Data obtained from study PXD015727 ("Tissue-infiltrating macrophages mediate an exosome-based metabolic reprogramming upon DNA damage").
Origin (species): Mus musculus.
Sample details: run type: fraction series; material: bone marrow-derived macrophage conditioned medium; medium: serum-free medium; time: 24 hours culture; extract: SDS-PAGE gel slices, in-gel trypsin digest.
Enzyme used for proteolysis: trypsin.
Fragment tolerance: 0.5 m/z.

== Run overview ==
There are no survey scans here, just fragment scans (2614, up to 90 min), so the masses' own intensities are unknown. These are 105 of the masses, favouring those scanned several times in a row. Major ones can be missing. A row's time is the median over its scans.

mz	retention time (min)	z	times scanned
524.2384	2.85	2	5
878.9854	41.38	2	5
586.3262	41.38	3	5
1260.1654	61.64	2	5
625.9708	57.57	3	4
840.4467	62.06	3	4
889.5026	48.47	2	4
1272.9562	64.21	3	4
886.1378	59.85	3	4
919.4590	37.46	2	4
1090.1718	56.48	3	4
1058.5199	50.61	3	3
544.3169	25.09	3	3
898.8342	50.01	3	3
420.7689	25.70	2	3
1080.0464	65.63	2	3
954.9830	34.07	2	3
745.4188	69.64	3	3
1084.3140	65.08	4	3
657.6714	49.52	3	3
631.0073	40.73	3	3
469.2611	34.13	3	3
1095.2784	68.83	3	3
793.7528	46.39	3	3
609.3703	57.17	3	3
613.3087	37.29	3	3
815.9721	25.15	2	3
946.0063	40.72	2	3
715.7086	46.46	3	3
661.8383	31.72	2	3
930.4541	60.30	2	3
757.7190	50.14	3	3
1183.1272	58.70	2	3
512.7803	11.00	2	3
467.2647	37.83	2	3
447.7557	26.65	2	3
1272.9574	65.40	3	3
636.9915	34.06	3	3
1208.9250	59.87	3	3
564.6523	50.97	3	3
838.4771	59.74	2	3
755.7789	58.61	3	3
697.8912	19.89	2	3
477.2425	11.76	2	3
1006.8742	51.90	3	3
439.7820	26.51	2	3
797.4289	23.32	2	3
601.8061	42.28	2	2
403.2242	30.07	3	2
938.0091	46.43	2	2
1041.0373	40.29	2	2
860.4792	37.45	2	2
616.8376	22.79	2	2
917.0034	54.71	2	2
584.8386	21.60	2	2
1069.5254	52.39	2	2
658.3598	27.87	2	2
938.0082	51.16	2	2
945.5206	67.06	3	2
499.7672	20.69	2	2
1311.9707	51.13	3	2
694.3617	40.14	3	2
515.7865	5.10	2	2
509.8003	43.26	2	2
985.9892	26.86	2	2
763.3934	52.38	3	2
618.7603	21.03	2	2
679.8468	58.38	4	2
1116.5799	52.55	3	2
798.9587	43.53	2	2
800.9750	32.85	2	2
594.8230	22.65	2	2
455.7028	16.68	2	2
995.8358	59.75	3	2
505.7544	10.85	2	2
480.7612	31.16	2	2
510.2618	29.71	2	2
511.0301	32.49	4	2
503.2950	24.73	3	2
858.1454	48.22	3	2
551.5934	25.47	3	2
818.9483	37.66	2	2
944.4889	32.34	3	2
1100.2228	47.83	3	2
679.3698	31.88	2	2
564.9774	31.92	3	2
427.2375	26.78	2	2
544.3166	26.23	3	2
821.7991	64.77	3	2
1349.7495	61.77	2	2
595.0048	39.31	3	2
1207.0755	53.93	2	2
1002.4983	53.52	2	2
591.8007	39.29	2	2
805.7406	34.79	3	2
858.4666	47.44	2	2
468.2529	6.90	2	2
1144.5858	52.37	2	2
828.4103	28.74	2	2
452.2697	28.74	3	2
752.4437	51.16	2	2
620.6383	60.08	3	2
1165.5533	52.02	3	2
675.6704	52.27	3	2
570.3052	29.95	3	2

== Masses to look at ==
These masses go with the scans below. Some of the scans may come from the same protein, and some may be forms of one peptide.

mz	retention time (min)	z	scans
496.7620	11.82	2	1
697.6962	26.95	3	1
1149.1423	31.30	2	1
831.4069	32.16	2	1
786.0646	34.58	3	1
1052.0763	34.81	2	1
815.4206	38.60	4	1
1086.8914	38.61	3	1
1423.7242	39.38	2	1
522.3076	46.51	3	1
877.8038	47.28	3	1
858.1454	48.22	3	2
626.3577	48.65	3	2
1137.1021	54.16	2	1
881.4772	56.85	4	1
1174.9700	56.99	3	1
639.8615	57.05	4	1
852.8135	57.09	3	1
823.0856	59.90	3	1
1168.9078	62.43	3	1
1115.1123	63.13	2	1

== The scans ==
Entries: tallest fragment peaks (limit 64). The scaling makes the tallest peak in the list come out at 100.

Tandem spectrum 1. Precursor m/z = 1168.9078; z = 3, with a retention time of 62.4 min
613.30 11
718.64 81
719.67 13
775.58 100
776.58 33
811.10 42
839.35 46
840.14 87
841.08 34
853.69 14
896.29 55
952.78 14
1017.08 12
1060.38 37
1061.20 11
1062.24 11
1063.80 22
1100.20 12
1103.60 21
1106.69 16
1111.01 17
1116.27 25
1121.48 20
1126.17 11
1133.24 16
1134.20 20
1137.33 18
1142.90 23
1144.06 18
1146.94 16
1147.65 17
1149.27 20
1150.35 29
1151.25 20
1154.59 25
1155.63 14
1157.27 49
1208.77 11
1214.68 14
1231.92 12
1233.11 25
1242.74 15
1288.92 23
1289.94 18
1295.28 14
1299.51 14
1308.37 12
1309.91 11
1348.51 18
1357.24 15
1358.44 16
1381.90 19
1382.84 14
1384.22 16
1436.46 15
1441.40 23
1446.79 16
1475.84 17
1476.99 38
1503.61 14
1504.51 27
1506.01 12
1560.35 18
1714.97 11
Peak annotations:
y11 2+ 718.64
y12 2+ +N 775.58
y13 2+ +A 811.10
y14 2+ +G 839.35
y15 2+ +L 896.29
y16 2+ +I 952.78
y18 2+ +SQ 1060.38
y19 2+ +T 1111.01
y21 2+ +EL 1231.92
y26 2+ 1503.61
y30 3+ 1126.17
b16 1714.97
b11-H2O 1154.59
b11-H2O M+1 1155.63
Likeliest peptide: EAGELDESVLELTSQILGANPDFATLWNC[Carbamidomethyl]RR
Chance of being right: 90%
From: Geranylgeranyl transferase type-2 subunit alpha (Rabggta, Q9JHK4)

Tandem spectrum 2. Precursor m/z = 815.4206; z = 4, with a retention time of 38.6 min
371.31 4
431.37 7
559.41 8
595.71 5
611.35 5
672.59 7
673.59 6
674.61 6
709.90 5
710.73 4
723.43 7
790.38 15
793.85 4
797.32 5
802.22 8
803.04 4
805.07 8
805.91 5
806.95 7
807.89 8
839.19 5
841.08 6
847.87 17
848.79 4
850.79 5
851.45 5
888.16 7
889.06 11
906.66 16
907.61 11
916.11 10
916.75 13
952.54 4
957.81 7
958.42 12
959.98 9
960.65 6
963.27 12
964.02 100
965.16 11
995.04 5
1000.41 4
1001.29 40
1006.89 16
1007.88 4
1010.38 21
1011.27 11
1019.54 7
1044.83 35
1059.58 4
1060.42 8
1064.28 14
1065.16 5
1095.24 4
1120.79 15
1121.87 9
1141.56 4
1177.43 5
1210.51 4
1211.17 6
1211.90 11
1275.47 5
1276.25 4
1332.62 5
Peak annotations:
y3 +QQR 431.37
y4 +K 559.41
y5 +I 672.59
y7 +SF 906.66
y8 +I 1019.54
y14 2+ 790.38
y15 2+ +D 847.87
y16 2+ +H 916.11
y17 2+ +S 959.98
y18 2+ +T 1010.38
y19 2+ +V 1059.58
y20 2+ +A 1095.24
y28 3+ 1006.89
b3 +KIE 371.31
b11 1141.56
b16 2+ 841.08
b21 2+ 1064.28
b22 2+ +L 1120.79
y18-H2O 2+ 1001.29
y7 M+1 907.61
Likeliest peptide: KIEPELEGSSAVTSHDSSTNGLISFIKQQR
Chance of being right: 99%
From: Glucose-6-phosphate isomerase (Gpi, P06745)

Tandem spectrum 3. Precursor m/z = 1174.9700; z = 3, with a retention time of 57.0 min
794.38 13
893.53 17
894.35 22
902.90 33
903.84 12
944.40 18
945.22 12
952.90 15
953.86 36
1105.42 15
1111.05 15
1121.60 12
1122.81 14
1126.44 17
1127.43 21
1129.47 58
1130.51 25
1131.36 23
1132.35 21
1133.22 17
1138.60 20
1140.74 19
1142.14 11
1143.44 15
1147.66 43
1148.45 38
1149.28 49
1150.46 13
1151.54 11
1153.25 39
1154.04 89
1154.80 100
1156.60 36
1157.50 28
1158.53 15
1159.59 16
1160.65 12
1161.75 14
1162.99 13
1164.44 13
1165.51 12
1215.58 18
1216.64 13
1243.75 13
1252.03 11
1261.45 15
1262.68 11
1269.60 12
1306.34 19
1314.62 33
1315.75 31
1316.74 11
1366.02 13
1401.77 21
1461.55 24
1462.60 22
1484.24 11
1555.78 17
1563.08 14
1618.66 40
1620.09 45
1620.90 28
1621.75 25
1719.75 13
Peak annotations:
y6 794.38
y11 1261.45
y14 +PFI 1618.66
y15 +T 1719.75
y19 2+ 1105.42
y20 2+ +V 1154.80
y30 3+ 1142.14
b11 1215.58
b12 +V 1314.62
b13 +F 1461.55
b16 2+ +TKL 902.90
b17 2+ +T 952.90
b23 2+ 1252.03
b28 2+ 1555.78
b29 2+ +E 1620.09
b16-H2O 2+ 893.53
b12 M+1 1315.75
b13 M+1 1462.60
Likeliest peptide: VFEGNRPTNSIVFTKLTPFILGALIAM[Oxidation]YEHK
Chance of being right: 90%
From: Glucose-6-phosphate isomerase (Gpi, P06745)

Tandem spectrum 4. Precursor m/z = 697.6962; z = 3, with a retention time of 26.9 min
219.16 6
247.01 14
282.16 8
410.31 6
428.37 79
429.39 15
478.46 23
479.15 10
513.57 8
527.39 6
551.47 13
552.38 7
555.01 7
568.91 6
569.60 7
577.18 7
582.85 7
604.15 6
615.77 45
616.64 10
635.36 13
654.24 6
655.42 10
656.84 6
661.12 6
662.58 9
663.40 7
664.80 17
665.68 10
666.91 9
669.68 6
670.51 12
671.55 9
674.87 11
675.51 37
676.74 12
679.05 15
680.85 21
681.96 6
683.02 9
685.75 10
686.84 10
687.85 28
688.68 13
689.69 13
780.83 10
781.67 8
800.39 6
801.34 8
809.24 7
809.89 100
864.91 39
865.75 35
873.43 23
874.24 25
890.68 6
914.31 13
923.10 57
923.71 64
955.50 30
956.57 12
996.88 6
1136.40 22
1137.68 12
Peak annotations:
y8 955.50
y8 2+ 478.46
y13 2+ 780.83
y14 2+ +G 809.89
y15 2+ +Q 873.43
y15 3+ 582.85
y16 2+ +V 923.10
y16 3+ 615.77
y17 3+ +F 664.80
b2 +VF 247.01
b10 1136.40
b10 2+ 568.91
b12 2+ +PD 674.87
y14-H2O 2+ 800.39
a2 219.16
y8 M+1 956.57
Likeliest peptide: VFVQGYEKGQPDEELKPK
Chance of being right: 90%
From: Tyrosine--tRNA ligase, cytoplasmic (Yars1, Q91WQ3)

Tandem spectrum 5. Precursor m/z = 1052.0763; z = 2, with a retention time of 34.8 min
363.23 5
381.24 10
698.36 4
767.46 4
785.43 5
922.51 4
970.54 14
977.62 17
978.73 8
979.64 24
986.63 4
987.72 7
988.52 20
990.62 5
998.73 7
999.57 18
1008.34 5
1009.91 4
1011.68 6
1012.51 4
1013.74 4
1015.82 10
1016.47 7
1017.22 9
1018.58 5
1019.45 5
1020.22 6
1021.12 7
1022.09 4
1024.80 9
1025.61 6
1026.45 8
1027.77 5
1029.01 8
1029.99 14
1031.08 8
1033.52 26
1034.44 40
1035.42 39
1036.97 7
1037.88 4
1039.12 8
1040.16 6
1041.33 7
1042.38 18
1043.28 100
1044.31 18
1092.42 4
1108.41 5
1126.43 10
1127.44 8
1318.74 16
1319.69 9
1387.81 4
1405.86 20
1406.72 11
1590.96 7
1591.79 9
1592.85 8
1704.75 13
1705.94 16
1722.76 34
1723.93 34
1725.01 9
Peak annotations:
y3 +PHK 381.24
y8 977.62
y11 +PED 1318.74
y12 +S 1405.86
y14 +GK 1590.96
y18 2+ 987.72
b7 698.36
b8 +S 785.43
b10 +PE 1011.68
b11 +D 1126.43
b16 1722.76
y3-H2O 363.23
y12-H2O 1387.81
b11-H2O 1108.41
b15-H2O 1591.79
b16-H2O 1704.75
b16-NH3 1705.94
precursor-H2O 2+ 1043.28
y8 M+1 978.73
b10 M+1 1012.51
b11 M+1 1127.44
y11 M+1 1319.69
y12 M+1 1406.72
b16 M+1 1723.93
Likeliest peptide: ELQAAGKSPEDLEKLLPHK
Chance of being right: 99%
From: Glucose-6-phosphate isomerase (Gpi, P06745)

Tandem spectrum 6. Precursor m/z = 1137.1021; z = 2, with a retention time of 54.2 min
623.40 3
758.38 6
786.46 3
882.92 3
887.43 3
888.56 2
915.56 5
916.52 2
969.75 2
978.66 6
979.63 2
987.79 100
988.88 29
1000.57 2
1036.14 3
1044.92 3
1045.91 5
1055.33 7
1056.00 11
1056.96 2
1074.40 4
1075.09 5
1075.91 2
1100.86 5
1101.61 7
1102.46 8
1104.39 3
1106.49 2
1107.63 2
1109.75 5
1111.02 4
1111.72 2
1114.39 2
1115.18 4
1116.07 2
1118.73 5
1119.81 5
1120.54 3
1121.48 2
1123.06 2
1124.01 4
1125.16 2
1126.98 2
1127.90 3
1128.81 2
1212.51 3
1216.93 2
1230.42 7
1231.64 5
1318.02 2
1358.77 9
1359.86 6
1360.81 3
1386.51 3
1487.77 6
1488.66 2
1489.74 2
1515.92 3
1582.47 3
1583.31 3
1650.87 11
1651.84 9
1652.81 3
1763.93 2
Peak annotations:
y7 887.43
y8 +L 1000.57
y11 +KET 1358.77
y12 +E 1487.77
y13 +Y 1650.87
y14 +L 1763.93
y16 2+ +PL 987.79
b6 623.40
b7 +Y 786.46
b8 +E 915.56
b13 1515.92
y7 M+1 888.56
b8 M+1 916.52
y11 M+1 1359.86
y12 M+1 1488.66
y13 M+1 1651.84
Likeliest peptide: ALDPLLYEKETLEYFSTLK
Chance of being right: 99%
From: Geranylgeranyl transferase type-2 subunit alpha (Rabggta, Q9JHK4)

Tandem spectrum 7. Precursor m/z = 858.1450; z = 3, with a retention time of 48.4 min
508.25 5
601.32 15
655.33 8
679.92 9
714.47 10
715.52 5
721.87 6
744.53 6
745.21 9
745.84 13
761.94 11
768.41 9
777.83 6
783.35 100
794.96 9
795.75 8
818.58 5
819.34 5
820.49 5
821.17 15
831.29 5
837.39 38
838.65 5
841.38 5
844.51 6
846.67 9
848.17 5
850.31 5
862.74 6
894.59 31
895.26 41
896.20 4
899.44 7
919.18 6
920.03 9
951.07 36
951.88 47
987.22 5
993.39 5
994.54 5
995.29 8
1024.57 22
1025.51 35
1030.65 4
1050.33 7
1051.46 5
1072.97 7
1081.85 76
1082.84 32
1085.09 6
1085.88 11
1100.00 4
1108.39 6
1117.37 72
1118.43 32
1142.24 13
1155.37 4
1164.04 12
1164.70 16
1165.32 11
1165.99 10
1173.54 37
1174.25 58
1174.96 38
Peak annotations:
y5 601.32
y6 +L 714.47
y10 1174.96
y12 2+ +AL 679.92
y13 2+ +E 744.53
y14 2+ +T 794.96
y16 2+ +AQ 894.59
y17 2+ +L 951.07
y18 2+ +F 1024.57
y19 2+ +N 1081.85
y20 2+ +A 1117.37
y21 2+ +L 1173.54
b10 1085.88
b15 2+ 837.39
b8-H2O 838.65
y6 M+1 715.52
Likeliest peptide: ILLANFLAQTEALM[Oxidation]KGKLPEEAR
Chance of being right: 99%
From: Glucose-6-phosphate isomerase (Gpi, P06745)

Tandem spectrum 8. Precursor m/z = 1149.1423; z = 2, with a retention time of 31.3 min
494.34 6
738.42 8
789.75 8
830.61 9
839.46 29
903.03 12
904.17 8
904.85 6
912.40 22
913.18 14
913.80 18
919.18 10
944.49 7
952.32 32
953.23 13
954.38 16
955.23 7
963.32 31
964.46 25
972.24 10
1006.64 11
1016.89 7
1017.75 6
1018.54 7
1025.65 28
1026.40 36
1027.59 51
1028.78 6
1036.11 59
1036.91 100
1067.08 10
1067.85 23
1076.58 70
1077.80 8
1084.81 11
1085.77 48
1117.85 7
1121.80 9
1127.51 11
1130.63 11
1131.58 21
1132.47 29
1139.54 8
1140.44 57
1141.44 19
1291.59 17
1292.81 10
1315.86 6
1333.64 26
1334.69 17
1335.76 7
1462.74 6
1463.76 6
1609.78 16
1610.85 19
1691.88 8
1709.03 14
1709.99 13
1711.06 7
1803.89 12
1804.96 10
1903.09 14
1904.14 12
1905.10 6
Peak annotations:
y4 494.34
y9 1006.64
y12 +GNR 1333.64
y13 +E 1462.74
y14 +F 1609.78
y15 +V 1709.03
y16 2+ +K 919.18
y18 2+ +PH 1036.11
b8 964.46
b11 +GNR 1291.59
b16 1803.89
b17 +V 1903.09
b17 2+ 952.32
b18 2+ +F 1025.65
b19 2+ +T 1076.58
y15-NH3 1691.88
precursor-H2O 2+ 1140.44
y12 M+1 1334.69
y13 M+1 1463.76
y14 M+1 1610.85
y15 M+1 1709.99
b16 M+1 1804.96
b17 M+1 1904.14
Likeliest peptide: LLPHKVFEGNRPTNSIVFTK
Chance of being right: 99%
From: Glucose-6-phosphate isomerase (Gpi, P06745)

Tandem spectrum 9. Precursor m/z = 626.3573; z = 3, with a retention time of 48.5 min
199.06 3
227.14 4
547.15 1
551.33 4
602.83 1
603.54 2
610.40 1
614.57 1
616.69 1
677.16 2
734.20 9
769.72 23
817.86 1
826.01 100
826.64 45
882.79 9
Relative to scan 7, the neutral mass is about 695.36 Da lighter. Shifted by that mass, divided by the ion's charge: that scan's y18 2+ to 677.16 (y12 2+ here), y19 2+ to 734.20 (y13 2+ here), y20 2+ to 769.72 (y14 2+ here), y21 2+ to 826.01 (y15 2+ here).
Peak annotations:
y12 2+ 677.16
y13 2+ +N 734.20
y14 2+ +A 769.72
y15 2+ +L 826.01
y15 3+ 551.33
y16 2+ +L 882.79
b2 +IL 227.14
a2 199.06
Likeliest peptide: ILLANFLAQTEALM[Oxidation]KGK
Chance of being right: 90%
From: Glucose-6-phosphate isomerase (Gpi, P06745)

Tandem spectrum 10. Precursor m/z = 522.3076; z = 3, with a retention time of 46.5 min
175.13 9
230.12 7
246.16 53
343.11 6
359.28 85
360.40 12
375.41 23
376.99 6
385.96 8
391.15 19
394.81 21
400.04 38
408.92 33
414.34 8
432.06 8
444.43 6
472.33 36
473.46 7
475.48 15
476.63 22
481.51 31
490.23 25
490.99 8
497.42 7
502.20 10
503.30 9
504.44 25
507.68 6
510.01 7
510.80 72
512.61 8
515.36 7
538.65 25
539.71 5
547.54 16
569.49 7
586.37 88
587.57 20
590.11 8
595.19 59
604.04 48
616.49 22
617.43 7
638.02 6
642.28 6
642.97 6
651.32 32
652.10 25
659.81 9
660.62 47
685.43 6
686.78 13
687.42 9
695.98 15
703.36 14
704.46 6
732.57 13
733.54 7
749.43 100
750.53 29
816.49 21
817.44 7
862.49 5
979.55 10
Peak annotations:
y1 +R 175.13
y2 +A 246.16
y3 +L 359.28
y4 +L 472.33
y5 +N 586.37
y6 +Y 749.43
y6 2+ 375.41
y7 +L 862.49
y7 2+ 432.06
y8 2+ +S 475.48
y13 2+ 732.57
b2 +TK 230.12
b4 +TL 444.43
b5 +A 515.36
b6 +T 616.49
b7 +S 703.36
b8 +L 816.49
b8 2+ 408.92
b9 +Y 979.55
b9 2+ 490.23
b10 2+ +N 547.54
b11 2+ +L 604.04
b12 2+ +L 660.62
b13 2+ +A 695.98
b7-H2O 685.43
b9-H2O 2+ 481.51
y3 M+1 360.40
y4 M+1 473.46
b6 M+1 617.43
b7 M+1 704.46
y6 M+1 750.53
b8 M+1 817.44
Likeliest peptide: TKTLATSLYNLLAR
Chance of being right: 99%
From: Beta-galactosidase (Glb1, P23780)

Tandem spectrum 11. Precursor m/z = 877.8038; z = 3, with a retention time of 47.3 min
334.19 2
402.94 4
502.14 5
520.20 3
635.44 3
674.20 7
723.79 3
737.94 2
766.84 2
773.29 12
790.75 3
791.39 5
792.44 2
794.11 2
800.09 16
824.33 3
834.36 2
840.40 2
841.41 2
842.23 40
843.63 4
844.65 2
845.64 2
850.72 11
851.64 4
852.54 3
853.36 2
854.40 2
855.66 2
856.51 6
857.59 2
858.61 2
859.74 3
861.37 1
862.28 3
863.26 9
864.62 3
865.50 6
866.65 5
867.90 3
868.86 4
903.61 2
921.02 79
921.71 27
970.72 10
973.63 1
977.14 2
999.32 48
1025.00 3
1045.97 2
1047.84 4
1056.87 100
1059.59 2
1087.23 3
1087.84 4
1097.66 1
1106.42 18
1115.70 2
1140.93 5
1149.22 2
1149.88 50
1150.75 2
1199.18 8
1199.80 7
Peak annotations:
y7 834.36
y16 2+ 921.02
y17 2+ +V 970.72
y18 2+ +G 999.32
y19 2+ +D 1056.87
y20 2+ +V 1106.42
y21 2+ +S 1149.88
y22 2+ +V 1199.18
b5 520.20
b6 +D 635.44
b8 +GV 791.39
b21 2+ 1115.70
b8-H2O 773.29
y22 3+ or y14-NH3 2+ 800.09
b8 M+1 792.44
Likeliest peptide: AYVSVDGVPQGILDRNLM[Oxidation]TALNIR
Chance of being right: 90%
From: Beta-galactosidase (Glb1, P23780)

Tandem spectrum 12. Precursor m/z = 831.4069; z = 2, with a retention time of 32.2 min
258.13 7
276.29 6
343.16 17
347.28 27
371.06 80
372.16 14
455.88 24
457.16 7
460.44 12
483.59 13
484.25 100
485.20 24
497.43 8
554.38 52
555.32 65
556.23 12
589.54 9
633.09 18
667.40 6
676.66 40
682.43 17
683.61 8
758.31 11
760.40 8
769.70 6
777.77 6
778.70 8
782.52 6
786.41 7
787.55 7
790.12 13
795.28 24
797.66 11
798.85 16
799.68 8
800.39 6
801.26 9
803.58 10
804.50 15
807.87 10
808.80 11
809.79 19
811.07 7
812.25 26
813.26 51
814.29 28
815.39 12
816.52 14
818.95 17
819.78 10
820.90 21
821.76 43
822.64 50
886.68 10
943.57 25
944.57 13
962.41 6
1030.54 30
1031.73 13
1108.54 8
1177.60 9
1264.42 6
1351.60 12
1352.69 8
Peak annotations:
y4 497.43
y5 +G 554.38
y6 +K 682.43
y9 +GGF 943.57
y10 +S 1030.54
y11 +F 1177.60
y11 2+ 589.54
y12 2+ +S 633.09
y13 +S 1351.60
y13 2+ 676.66
b4 485.20
b10 1108.54
y13-H2O 2+ 667.40
b7-H2O 758.31
b9-H2O 962.41
a4 457.16
precursor-H2O 2+ 822.64
y6 M+1 683.61
y9 M+1 944.57
y10 M+1 1031.73
y13 M+1 1352.69
Likeliest peptide: FYSSFSGGFKGPQPR
Chance of being right: 99%
From: von Willebrand factor A domain-containing protein 5A (Vwa5a, Q99KC8)

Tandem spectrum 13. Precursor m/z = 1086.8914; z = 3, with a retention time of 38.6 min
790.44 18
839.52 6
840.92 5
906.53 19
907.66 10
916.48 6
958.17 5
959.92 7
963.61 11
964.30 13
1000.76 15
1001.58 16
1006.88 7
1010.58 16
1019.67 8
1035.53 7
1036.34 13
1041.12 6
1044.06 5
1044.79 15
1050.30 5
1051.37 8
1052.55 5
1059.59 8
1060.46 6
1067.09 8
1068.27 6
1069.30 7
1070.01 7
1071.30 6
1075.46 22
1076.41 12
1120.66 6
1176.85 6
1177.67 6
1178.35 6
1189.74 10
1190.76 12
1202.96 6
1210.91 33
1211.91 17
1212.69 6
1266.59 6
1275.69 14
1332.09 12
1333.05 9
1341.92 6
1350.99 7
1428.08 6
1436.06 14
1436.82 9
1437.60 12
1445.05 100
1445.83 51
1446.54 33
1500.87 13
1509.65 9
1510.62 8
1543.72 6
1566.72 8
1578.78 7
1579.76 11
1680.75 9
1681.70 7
Same neutral mass as scan 2, in a different charge state and at about the same time. Recurring here: scan 2's b16 2+, b22 2+, y7, y8 and y19 2+.
Peak annotations:
y7 906.53
y8 +I 1019.67
y10 +GL 1189.74
y14 1578.78
y19 2+ 1059.59
y23 2+ 1210.91
y25 2+ +LE 1332.09
y27 2+ +PE 1445.05
y27 3+ 963.61
y28 2+ +E 1509.65
b7 839.52
b16 1680.75
b16 2+ 840.92
b20 2+ 1035.53
b22 2+ +GL 1120.66
y7 M+1 907.66
b16 M+1 1681.70
Likeliest peptide: KIEPELEGSSAVTSHDSSTNGLISFIKQQR
Chance of being right: 90%
From: Glucose-6-phosphate isomerase (Gpi, P06745)

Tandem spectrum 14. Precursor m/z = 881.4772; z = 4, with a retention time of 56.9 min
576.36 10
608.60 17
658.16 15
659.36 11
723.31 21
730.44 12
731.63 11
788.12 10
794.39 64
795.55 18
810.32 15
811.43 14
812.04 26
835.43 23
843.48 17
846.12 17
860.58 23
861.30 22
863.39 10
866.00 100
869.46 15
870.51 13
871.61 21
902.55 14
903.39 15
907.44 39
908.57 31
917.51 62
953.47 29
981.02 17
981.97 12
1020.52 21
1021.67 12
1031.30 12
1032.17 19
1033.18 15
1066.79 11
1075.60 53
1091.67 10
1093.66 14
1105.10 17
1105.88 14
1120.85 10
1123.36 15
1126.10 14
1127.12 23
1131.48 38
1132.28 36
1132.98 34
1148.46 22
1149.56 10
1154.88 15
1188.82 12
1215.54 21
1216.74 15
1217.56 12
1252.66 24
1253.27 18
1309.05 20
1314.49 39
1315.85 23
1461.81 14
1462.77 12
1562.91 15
The same neutral mass as scan 3, at another charge and at about the same time. Recurring here: scan 3's b11, b13, b16 2+, y6, y19 2+ and y20 2+.
Peak annotations:
y4 576.36
y5 +M[Oxidation] 723.31
y6 +A 794.39
y7 +I 907.44
y8 +L 1020.52
y9 +A 1091.67
y10 +G 1148.46
y15 2+ 860.58
y17 2+ +KL 981.02
y19 2+ +FT 1105.10
y20 2+ +V 1154.88
b11 1215.54
b11 2+ 608.60
b13 +VF 1461.81
b14 +T 1562.91
b15 2+ +K 846.12
b16 2+ +L 902.55
b20 2+ 1131.48
b23 2+ +LGA 1252.66
b24 2+ +L 1309.05
y6 M+1 795.55
y8 M+1 1021.67
y10 M+1 1149.56
b13 M+1 1462.77
Likeliest peptide: VFEGNRPTNSIVFTKLTPFILGALIAM[Oxidation]YEHK
Chance of being right: 99%
From: Glucose-6-phosphate isomerase (Gpi, P06745)

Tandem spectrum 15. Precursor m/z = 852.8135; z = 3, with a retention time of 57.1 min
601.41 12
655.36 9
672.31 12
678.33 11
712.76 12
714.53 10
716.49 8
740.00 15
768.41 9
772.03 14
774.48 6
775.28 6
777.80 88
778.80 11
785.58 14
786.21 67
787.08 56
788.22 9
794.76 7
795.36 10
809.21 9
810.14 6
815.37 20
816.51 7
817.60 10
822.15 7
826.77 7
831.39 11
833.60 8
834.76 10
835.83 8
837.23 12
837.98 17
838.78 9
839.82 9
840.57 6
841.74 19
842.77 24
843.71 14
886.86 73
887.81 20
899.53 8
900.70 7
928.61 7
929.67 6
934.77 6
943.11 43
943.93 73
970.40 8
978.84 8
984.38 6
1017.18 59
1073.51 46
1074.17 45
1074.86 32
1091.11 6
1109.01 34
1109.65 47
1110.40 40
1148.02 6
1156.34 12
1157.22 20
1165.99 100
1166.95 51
Against scan 7, the neutral mass is about 15.99 Da lighter. Recurring here: that scan's y5 and y6. Moved by the same mass, divided by the ion's charge: scan 7's y16 2+ to 886.86, y17 2+ to 943.11, y19 2+ to 1073.51, y20 2+ to 1109.01, y21 2+ to 1165.99.
Peak annotations:
y5 601.41
y6 +L 714.53
y8 +GK 899.53
y16 2+ 886.86
y17 2+ +L 943.11
y18 3+ +F 678.33
y19 2+ +N 1073.51
y20 2+ +A 1109.01
y20 3+ 740.00
y21 2+ +L 1165.99
y22 3+ +L 815.37
b7 785.58
b18 2+ 978.84
b21 2+ +PEE 1156.34
b6-NH3 655.36
b7-NH3 768.41
Likeliest peptide: ILLANFLAQTEALMKGKLPEEAR
Chance of being right: 99%
From: Glucose-6-phosphate isomerase (Gpi, P06745)

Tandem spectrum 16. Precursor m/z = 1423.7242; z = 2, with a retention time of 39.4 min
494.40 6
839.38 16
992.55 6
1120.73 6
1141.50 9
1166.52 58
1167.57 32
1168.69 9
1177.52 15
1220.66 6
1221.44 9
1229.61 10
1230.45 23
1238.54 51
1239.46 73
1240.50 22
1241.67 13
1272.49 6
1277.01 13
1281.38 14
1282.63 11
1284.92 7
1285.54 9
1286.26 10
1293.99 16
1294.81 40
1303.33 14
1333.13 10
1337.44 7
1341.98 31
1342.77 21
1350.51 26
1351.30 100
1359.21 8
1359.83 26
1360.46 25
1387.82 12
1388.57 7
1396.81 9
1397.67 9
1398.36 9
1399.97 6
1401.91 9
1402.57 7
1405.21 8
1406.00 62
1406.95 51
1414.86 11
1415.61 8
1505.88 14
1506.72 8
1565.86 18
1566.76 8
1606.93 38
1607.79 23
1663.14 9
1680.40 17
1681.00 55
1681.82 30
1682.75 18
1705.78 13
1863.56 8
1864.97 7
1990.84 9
Relative to scan 13, the neutral mass is about 412.22 Da lighter. Recurring here: scan 13's b7, b16 and b22 2+. Moved by the same mass, divided by the ion's charge: that scan's y7 to 494.40 (y4 here), y14 to 1166.52 (y11 here), y27 2+ to 1238.54 (y24 2+ here), y28 2+ to 1303.33 (y25 2+ here).
Peak annotations:
y4 494.40
y9 992.55
y11 +SS 1166.52
y14 +SHD 1505.88
y15 +T 1606.93
y16 +V 1705.78
y24 2+ 1238.54
y25 2+ +E 1303.33
y26 2+ +I 1359.83
b7 839.38
b11 1141.50
b15 1565.86
b16 +D 1681.00
b22 2+ 1120.73
b24 2+ +IS 1220.66
b13 or b26-H2O 2+ 1341.98
precursor-H2O 2+ 1414.86
y11 M+1 1167.57
y14 M+1 1506.72
b15 M+1 1566.76
y15 M+1 1607.79
b16 M+1 1681.82
Likeliest peptide: KIEPELEGSSAVTSHDSSTNGLISFIK
Chance of being right: 99%
From: Glucose-6-phosphate isomerase (Gpi, P06745)

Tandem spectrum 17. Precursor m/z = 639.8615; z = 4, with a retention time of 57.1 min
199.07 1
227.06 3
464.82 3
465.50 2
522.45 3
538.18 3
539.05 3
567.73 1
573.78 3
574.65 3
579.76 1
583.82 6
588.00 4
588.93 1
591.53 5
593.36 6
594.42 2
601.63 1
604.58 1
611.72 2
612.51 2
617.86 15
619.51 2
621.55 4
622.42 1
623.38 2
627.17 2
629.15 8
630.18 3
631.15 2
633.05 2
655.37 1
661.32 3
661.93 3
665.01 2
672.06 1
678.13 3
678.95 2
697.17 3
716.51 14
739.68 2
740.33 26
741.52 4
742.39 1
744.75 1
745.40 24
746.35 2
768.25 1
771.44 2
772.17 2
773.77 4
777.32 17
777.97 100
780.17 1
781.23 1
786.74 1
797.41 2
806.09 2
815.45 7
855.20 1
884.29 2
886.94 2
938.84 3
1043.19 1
Peak annotations:
y17 3+ 629.15
y19 3+ +NF 716.51
b2 +IL 227.06
Likeliest peptide: ILLANFLAQTEALMKGKLPEEAR
Chance of being right: 98%
From: Glucose-6-phosphate isomerase (Gpi, P06745)

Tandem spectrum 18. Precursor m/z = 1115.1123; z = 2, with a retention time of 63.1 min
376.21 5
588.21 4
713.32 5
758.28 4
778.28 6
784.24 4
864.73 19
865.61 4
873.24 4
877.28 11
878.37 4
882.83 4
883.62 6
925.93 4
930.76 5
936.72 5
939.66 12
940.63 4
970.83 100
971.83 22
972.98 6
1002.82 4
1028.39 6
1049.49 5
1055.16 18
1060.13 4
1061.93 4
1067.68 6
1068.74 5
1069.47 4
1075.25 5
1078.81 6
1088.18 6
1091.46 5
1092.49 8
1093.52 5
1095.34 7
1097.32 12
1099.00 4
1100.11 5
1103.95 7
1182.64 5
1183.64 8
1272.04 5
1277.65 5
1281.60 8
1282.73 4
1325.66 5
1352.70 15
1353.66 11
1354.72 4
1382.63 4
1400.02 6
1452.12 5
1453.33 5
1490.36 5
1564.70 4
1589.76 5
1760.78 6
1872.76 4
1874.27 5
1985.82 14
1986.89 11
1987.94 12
Peak annotations:
y8 939.66
y9 +K 1067.68
y10 +D 1182.64
y11 +V 1281.60
y12 +A 1352.70
y15 2+ +YLV 864.73
y17 2+ +PD 970.83
b7 778.28
b8 +V 877.28
b14 1589.76
b17 +AVL 1872.76
b18 +L 1985.82
y9-H2O 1049.49
b8 M+1 878.37
y8 M+1 940.63
y11 M+1 1282.73
y12 M+1 1353.66
b18 M+1 1986.89
Likeliest peptide: SSDPDYLVAVDKWLAVLLPK
Chance of being right: 99%
From: Beta-galactosidase (Glb1, P23780)

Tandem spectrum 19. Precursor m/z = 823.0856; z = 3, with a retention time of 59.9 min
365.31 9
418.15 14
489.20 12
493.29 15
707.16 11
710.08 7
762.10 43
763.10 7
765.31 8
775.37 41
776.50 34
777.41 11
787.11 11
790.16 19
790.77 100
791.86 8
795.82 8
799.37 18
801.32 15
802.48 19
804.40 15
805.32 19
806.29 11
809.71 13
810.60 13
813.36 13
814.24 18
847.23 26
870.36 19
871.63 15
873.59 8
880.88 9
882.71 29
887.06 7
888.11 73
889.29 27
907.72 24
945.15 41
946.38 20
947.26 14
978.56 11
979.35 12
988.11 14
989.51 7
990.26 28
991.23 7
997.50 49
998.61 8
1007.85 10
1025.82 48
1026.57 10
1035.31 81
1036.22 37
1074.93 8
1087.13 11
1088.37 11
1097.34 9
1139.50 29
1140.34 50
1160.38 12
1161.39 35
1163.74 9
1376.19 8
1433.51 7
Peak annotations:
y3 +AFK 365.31
y4 +Q 493.29
y6 +DV 707.16
y7 +Y 870.36
y13 2+ 762.10
y14 2+ +G 790.77
y15 2+ +L 847.23
y16 2+ +A 882.71
y18 2+ +SQ 990.26
y19 2+ +A 1025.82
y20 2+ +V 1074.93
y21 2+ +E 1139.50
b3 +[Acetyl]-M[Oxidation]EV 418.15
b4 +A 489.20
b7 +SQA 775.37
b8 +L 888.11
b9 +G 945.15
b15 2+ 799.37
b16 2+ +Y 880.88
b18 2+ +DV 988.11
b21 2+ +QAF 1161.39
y16-H2O 2+ 873.59
b8 M+1 889.29
Likeliest peptide: [Acetyl]-M[Oxidation]EVASQALGPLVTELYDVQAFK
Chance of being right: 99%
From: Uridine 5'-monophosphate synthase (Umps, P13439)

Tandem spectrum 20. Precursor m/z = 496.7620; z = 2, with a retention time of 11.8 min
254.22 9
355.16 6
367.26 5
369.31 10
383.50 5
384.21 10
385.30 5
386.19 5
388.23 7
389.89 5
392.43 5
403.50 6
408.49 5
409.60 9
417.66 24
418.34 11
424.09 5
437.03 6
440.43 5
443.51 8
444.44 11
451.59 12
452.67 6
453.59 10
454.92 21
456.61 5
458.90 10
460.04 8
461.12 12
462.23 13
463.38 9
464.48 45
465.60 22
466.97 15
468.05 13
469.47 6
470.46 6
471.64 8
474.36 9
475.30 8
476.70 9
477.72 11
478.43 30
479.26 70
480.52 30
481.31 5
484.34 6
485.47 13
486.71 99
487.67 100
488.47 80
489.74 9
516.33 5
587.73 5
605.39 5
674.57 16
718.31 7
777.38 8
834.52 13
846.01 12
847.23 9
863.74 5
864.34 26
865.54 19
Peak annotations: nothing assigned
Likeliest peptide: no peptide assigned

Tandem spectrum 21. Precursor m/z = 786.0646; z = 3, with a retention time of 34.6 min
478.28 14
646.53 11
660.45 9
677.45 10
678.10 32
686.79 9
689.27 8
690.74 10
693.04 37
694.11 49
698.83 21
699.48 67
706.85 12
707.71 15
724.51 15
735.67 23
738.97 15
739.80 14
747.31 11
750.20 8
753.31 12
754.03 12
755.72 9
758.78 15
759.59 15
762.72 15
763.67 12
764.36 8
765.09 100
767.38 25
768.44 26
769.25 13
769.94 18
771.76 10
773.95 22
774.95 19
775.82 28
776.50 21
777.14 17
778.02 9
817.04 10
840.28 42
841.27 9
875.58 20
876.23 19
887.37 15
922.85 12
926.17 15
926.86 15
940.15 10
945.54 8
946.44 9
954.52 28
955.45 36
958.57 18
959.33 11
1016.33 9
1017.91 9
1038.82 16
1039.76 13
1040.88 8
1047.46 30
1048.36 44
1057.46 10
Peak annotations:
y4 478.28
y6 +FV 724.51
y7 +Y 887.37
y8 +A 958.57
y9 +V 1057.46
y11 2+ +PH 646.53
y13 2+ +GK 738.97
y15 2+ +TT 840.28
y16 2+ +A 875.58
y17 2+ +T 926.17
y18 2+ +G 954.52
b6 678.10
b14 2+ 735.67
b15 2+ +Y 817.04
b17 2+ +FV 940.15
y19 2+ or b10-H2O 1047.46
Likeliest peptide: VYWGTATTGKPHVAYFVPM[Oxidation]SK
Chance of being right: 99%
From: Tyrosine--tRNA ligase, cytoplasmic (Yars1, Q91WQ3)

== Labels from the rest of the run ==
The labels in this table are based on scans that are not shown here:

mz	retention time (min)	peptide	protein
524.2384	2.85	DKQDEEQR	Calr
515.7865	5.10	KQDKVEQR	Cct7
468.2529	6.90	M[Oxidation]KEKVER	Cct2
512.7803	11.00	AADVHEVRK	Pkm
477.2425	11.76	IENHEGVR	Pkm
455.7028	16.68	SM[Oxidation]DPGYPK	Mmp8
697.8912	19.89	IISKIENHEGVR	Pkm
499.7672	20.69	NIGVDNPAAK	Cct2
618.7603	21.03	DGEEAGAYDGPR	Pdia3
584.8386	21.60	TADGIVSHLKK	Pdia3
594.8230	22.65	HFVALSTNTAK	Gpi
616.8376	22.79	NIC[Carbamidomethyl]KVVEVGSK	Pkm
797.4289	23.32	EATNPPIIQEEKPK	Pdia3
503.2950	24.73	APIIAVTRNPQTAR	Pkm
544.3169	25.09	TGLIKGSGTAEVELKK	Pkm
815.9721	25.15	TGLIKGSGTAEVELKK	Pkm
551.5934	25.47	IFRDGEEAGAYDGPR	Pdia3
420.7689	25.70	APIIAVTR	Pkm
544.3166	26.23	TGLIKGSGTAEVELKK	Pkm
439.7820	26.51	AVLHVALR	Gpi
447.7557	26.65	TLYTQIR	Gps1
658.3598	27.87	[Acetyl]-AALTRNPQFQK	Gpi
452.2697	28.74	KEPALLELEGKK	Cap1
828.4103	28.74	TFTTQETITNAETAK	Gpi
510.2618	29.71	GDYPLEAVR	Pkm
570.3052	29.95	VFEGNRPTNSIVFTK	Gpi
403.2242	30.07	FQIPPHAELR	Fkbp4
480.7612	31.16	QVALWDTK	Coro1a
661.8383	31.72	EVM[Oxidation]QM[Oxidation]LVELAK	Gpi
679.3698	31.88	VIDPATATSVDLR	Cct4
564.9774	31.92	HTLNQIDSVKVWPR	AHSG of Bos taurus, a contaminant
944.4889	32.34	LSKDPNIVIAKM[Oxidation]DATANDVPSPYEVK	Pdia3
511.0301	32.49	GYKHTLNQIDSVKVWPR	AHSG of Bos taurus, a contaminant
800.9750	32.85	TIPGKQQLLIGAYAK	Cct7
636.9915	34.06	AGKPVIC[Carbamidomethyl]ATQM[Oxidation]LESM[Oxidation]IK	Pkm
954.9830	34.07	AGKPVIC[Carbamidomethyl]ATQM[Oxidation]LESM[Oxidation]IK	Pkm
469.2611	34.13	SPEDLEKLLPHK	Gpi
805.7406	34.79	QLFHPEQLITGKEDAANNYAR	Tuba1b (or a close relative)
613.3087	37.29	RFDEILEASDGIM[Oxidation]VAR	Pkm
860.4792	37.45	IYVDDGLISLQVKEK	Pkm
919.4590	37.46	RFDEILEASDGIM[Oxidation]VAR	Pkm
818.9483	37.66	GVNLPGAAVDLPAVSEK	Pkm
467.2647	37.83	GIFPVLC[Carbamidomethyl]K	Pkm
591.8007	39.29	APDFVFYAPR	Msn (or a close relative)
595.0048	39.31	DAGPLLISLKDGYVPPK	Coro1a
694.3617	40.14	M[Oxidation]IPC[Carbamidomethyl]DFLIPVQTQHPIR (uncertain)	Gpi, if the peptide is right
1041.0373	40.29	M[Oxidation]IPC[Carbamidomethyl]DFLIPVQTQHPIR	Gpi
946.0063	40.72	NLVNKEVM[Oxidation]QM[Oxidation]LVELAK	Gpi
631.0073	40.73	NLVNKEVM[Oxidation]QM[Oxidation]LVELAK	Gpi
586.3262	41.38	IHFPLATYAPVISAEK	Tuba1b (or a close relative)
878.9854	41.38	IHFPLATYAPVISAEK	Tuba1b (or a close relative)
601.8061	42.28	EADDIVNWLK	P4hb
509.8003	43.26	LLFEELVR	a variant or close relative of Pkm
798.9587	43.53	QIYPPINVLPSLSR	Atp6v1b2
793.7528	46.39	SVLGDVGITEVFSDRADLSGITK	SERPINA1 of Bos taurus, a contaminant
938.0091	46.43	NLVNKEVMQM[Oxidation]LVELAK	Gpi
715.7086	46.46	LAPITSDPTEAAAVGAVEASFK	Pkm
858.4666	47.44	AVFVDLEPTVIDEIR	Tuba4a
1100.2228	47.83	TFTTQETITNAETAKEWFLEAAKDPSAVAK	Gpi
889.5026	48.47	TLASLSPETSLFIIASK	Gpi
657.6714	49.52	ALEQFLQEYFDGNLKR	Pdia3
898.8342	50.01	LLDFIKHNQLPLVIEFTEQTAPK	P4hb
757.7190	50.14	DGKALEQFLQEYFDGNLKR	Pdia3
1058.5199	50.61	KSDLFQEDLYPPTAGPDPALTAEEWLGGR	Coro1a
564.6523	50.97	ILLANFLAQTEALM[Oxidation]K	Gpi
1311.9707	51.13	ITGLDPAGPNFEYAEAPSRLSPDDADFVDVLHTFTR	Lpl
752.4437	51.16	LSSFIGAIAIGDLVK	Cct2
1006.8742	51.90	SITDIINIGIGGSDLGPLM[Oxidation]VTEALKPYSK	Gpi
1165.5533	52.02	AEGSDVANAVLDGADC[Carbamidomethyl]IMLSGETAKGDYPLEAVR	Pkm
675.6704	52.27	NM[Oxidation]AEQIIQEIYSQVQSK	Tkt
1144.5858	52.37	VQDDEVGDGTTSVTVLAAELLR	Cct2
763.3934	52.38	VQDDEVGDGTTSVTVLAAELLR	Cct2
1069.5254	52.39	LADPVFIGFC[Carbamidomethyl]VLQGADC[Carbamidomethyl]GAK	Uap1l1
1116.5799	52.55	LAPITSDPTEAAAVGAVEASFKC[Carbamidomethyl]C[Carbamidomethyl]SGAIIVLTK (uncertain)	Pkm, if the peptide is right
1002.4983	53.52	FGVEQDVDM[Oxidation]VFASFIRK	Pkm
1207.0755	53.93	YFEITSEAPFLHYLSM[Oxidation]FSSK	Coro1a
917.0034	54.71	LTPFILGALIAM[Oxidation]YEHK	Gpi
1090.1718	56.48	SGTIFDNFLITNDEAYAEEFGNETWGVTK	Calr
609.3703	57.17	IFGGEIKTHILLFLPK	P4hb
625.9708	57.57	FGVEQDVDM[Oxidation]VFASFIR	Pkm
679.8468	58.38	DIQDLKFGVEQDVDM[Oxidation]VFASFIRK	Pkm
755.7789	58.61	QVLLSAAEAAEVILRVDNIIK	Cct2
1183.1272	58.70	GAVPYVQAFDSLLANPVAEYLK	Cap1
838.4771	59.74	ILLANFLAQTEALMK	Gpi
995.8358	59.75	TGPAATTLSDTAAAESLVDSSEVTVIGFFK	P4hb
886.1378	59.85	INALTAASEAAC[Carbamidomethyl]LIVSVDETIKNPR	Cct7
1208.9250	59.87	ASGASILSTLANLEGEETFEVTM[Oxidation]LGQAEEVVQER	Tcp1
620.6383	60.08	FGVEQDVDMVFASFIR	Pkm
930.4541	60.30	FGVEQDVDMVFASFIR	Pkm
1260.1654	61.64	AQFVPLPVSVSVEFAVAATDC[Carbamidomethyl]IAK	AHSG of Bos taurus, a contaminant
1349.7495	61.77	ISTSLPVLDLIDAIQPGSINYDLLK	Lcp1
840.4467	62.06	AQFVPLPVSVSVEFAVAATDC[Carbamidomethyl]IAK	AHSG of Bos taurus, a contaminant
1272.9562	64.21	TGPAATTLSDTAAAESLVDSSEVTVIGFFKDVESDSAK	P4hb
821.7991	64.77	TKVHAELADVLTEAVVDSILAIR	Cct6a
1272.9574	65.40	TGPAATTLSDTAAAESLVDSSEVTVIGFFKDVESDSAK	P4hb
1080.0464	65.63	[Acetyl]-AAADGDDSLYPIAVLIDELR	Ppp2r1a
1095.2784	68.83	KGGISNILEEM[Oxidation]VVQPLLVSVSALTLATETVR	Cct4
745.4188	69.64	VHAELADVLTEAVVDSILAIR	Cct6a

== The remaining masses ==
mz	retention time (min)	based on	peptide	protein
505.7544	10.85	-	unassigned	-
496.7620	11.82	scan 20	unassigned	-
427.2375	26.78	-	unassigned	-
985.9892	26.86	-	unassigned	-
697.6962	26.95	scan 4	VFVQGYEKGQPDEELKPK	Yars1
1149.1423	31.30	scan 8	LLPHKVFEGNRPTNSIVFTK	Gpi
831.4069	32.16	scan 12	FYSSFSGGFKGPQPR	Vwa5a
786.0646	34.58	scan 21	VYWGTATTGKPHVAYFVPM[Oxidation]SK	Yars1
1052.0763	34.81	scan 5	ELQAAGKSPEDLEKLLPHK	Gpi
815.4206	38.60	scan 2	KIEPELEGSSAVTSHDSSTNGLISFIKQQR	Gpi
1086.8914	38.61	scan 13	KIEPELEGSSAVTSHDSSTNGLISFIKQQR	Gpi
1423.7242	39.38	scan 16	KIEPELEGSSAVTSHDSSTNGLISFIK	Gpi
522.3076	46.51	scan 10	TKTLATSLYNLLAR	Glb1
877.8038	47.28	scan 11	AYVSVDGVPQGILDRNLM[Oxidation]TALNIR	Glb1
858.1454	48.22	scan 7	ILLANFLAQTEALM[Oxidation]KGKLPEEAR	Gpi
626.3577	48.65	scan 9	ILLANFLAQTEALM[Oxidation]KGK	Gpi
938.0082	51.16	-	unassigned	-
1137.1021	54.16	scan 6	ALDPLLYEKETLEYFSTLK	Rabggta
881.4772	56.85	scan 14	VFEGNRPTNSIVFTKLTPFILGALIAM[Oxidation]YEHK	Gpi
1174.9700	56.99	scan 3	VFEGNRPTNSIVFTKLTPFILGALIAM[Oxidation]YEHK	Gpi
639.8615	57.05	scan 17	ILLANFLAQTEALMKGKLPEEAR	Gpi
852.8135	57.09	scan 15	ILLANFLAQTEALMKGKLPEEAR	Gpi
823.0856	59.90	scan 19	[Acetyl]-M[Oxidation]EVASQALGPLVTELYDVQAFK	Umps
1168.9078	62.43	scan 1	EAGELDESVLELTSQILGANPDFATLWNC[Carbamidomethyl]RR	Rabggta
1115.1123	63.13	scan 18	SSDPDYLVAVDKWLAVLLPK	Glb1
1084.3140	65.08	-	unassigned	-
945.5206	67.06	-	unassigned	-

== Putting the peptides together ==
- Scans 1 and 6: 2 peptides of Geranylgeranyl transferase type-2 subunit alpha (Rabggta, Q9JHK4). These scans cover residues 40-70 and 394-412 of its 567 residues.
- Scans 2, 3, 5, 7, 8, 9, 13, 14, 15, 16 and 17: 7 peptides of Glucose-6-phosphate isomerase (Gpi, P06745). These scans cover residues 424-446, 448-497 and 524-553 of its 558 residues.
- Scans 4 and 21: 2 peptides of Tyrosine--tRNA ligase, cytoplasmic (Yars1, Q91WQ3). These scans cover residues 38-58 and 467-484 of its 528 residues.
- Scans 10, 11 and 18: 3 peptides of Beta-galactosidase (Glb1, P23780). These scans cover residues 150-169, 287-300 and 445-468 of its 647 residues.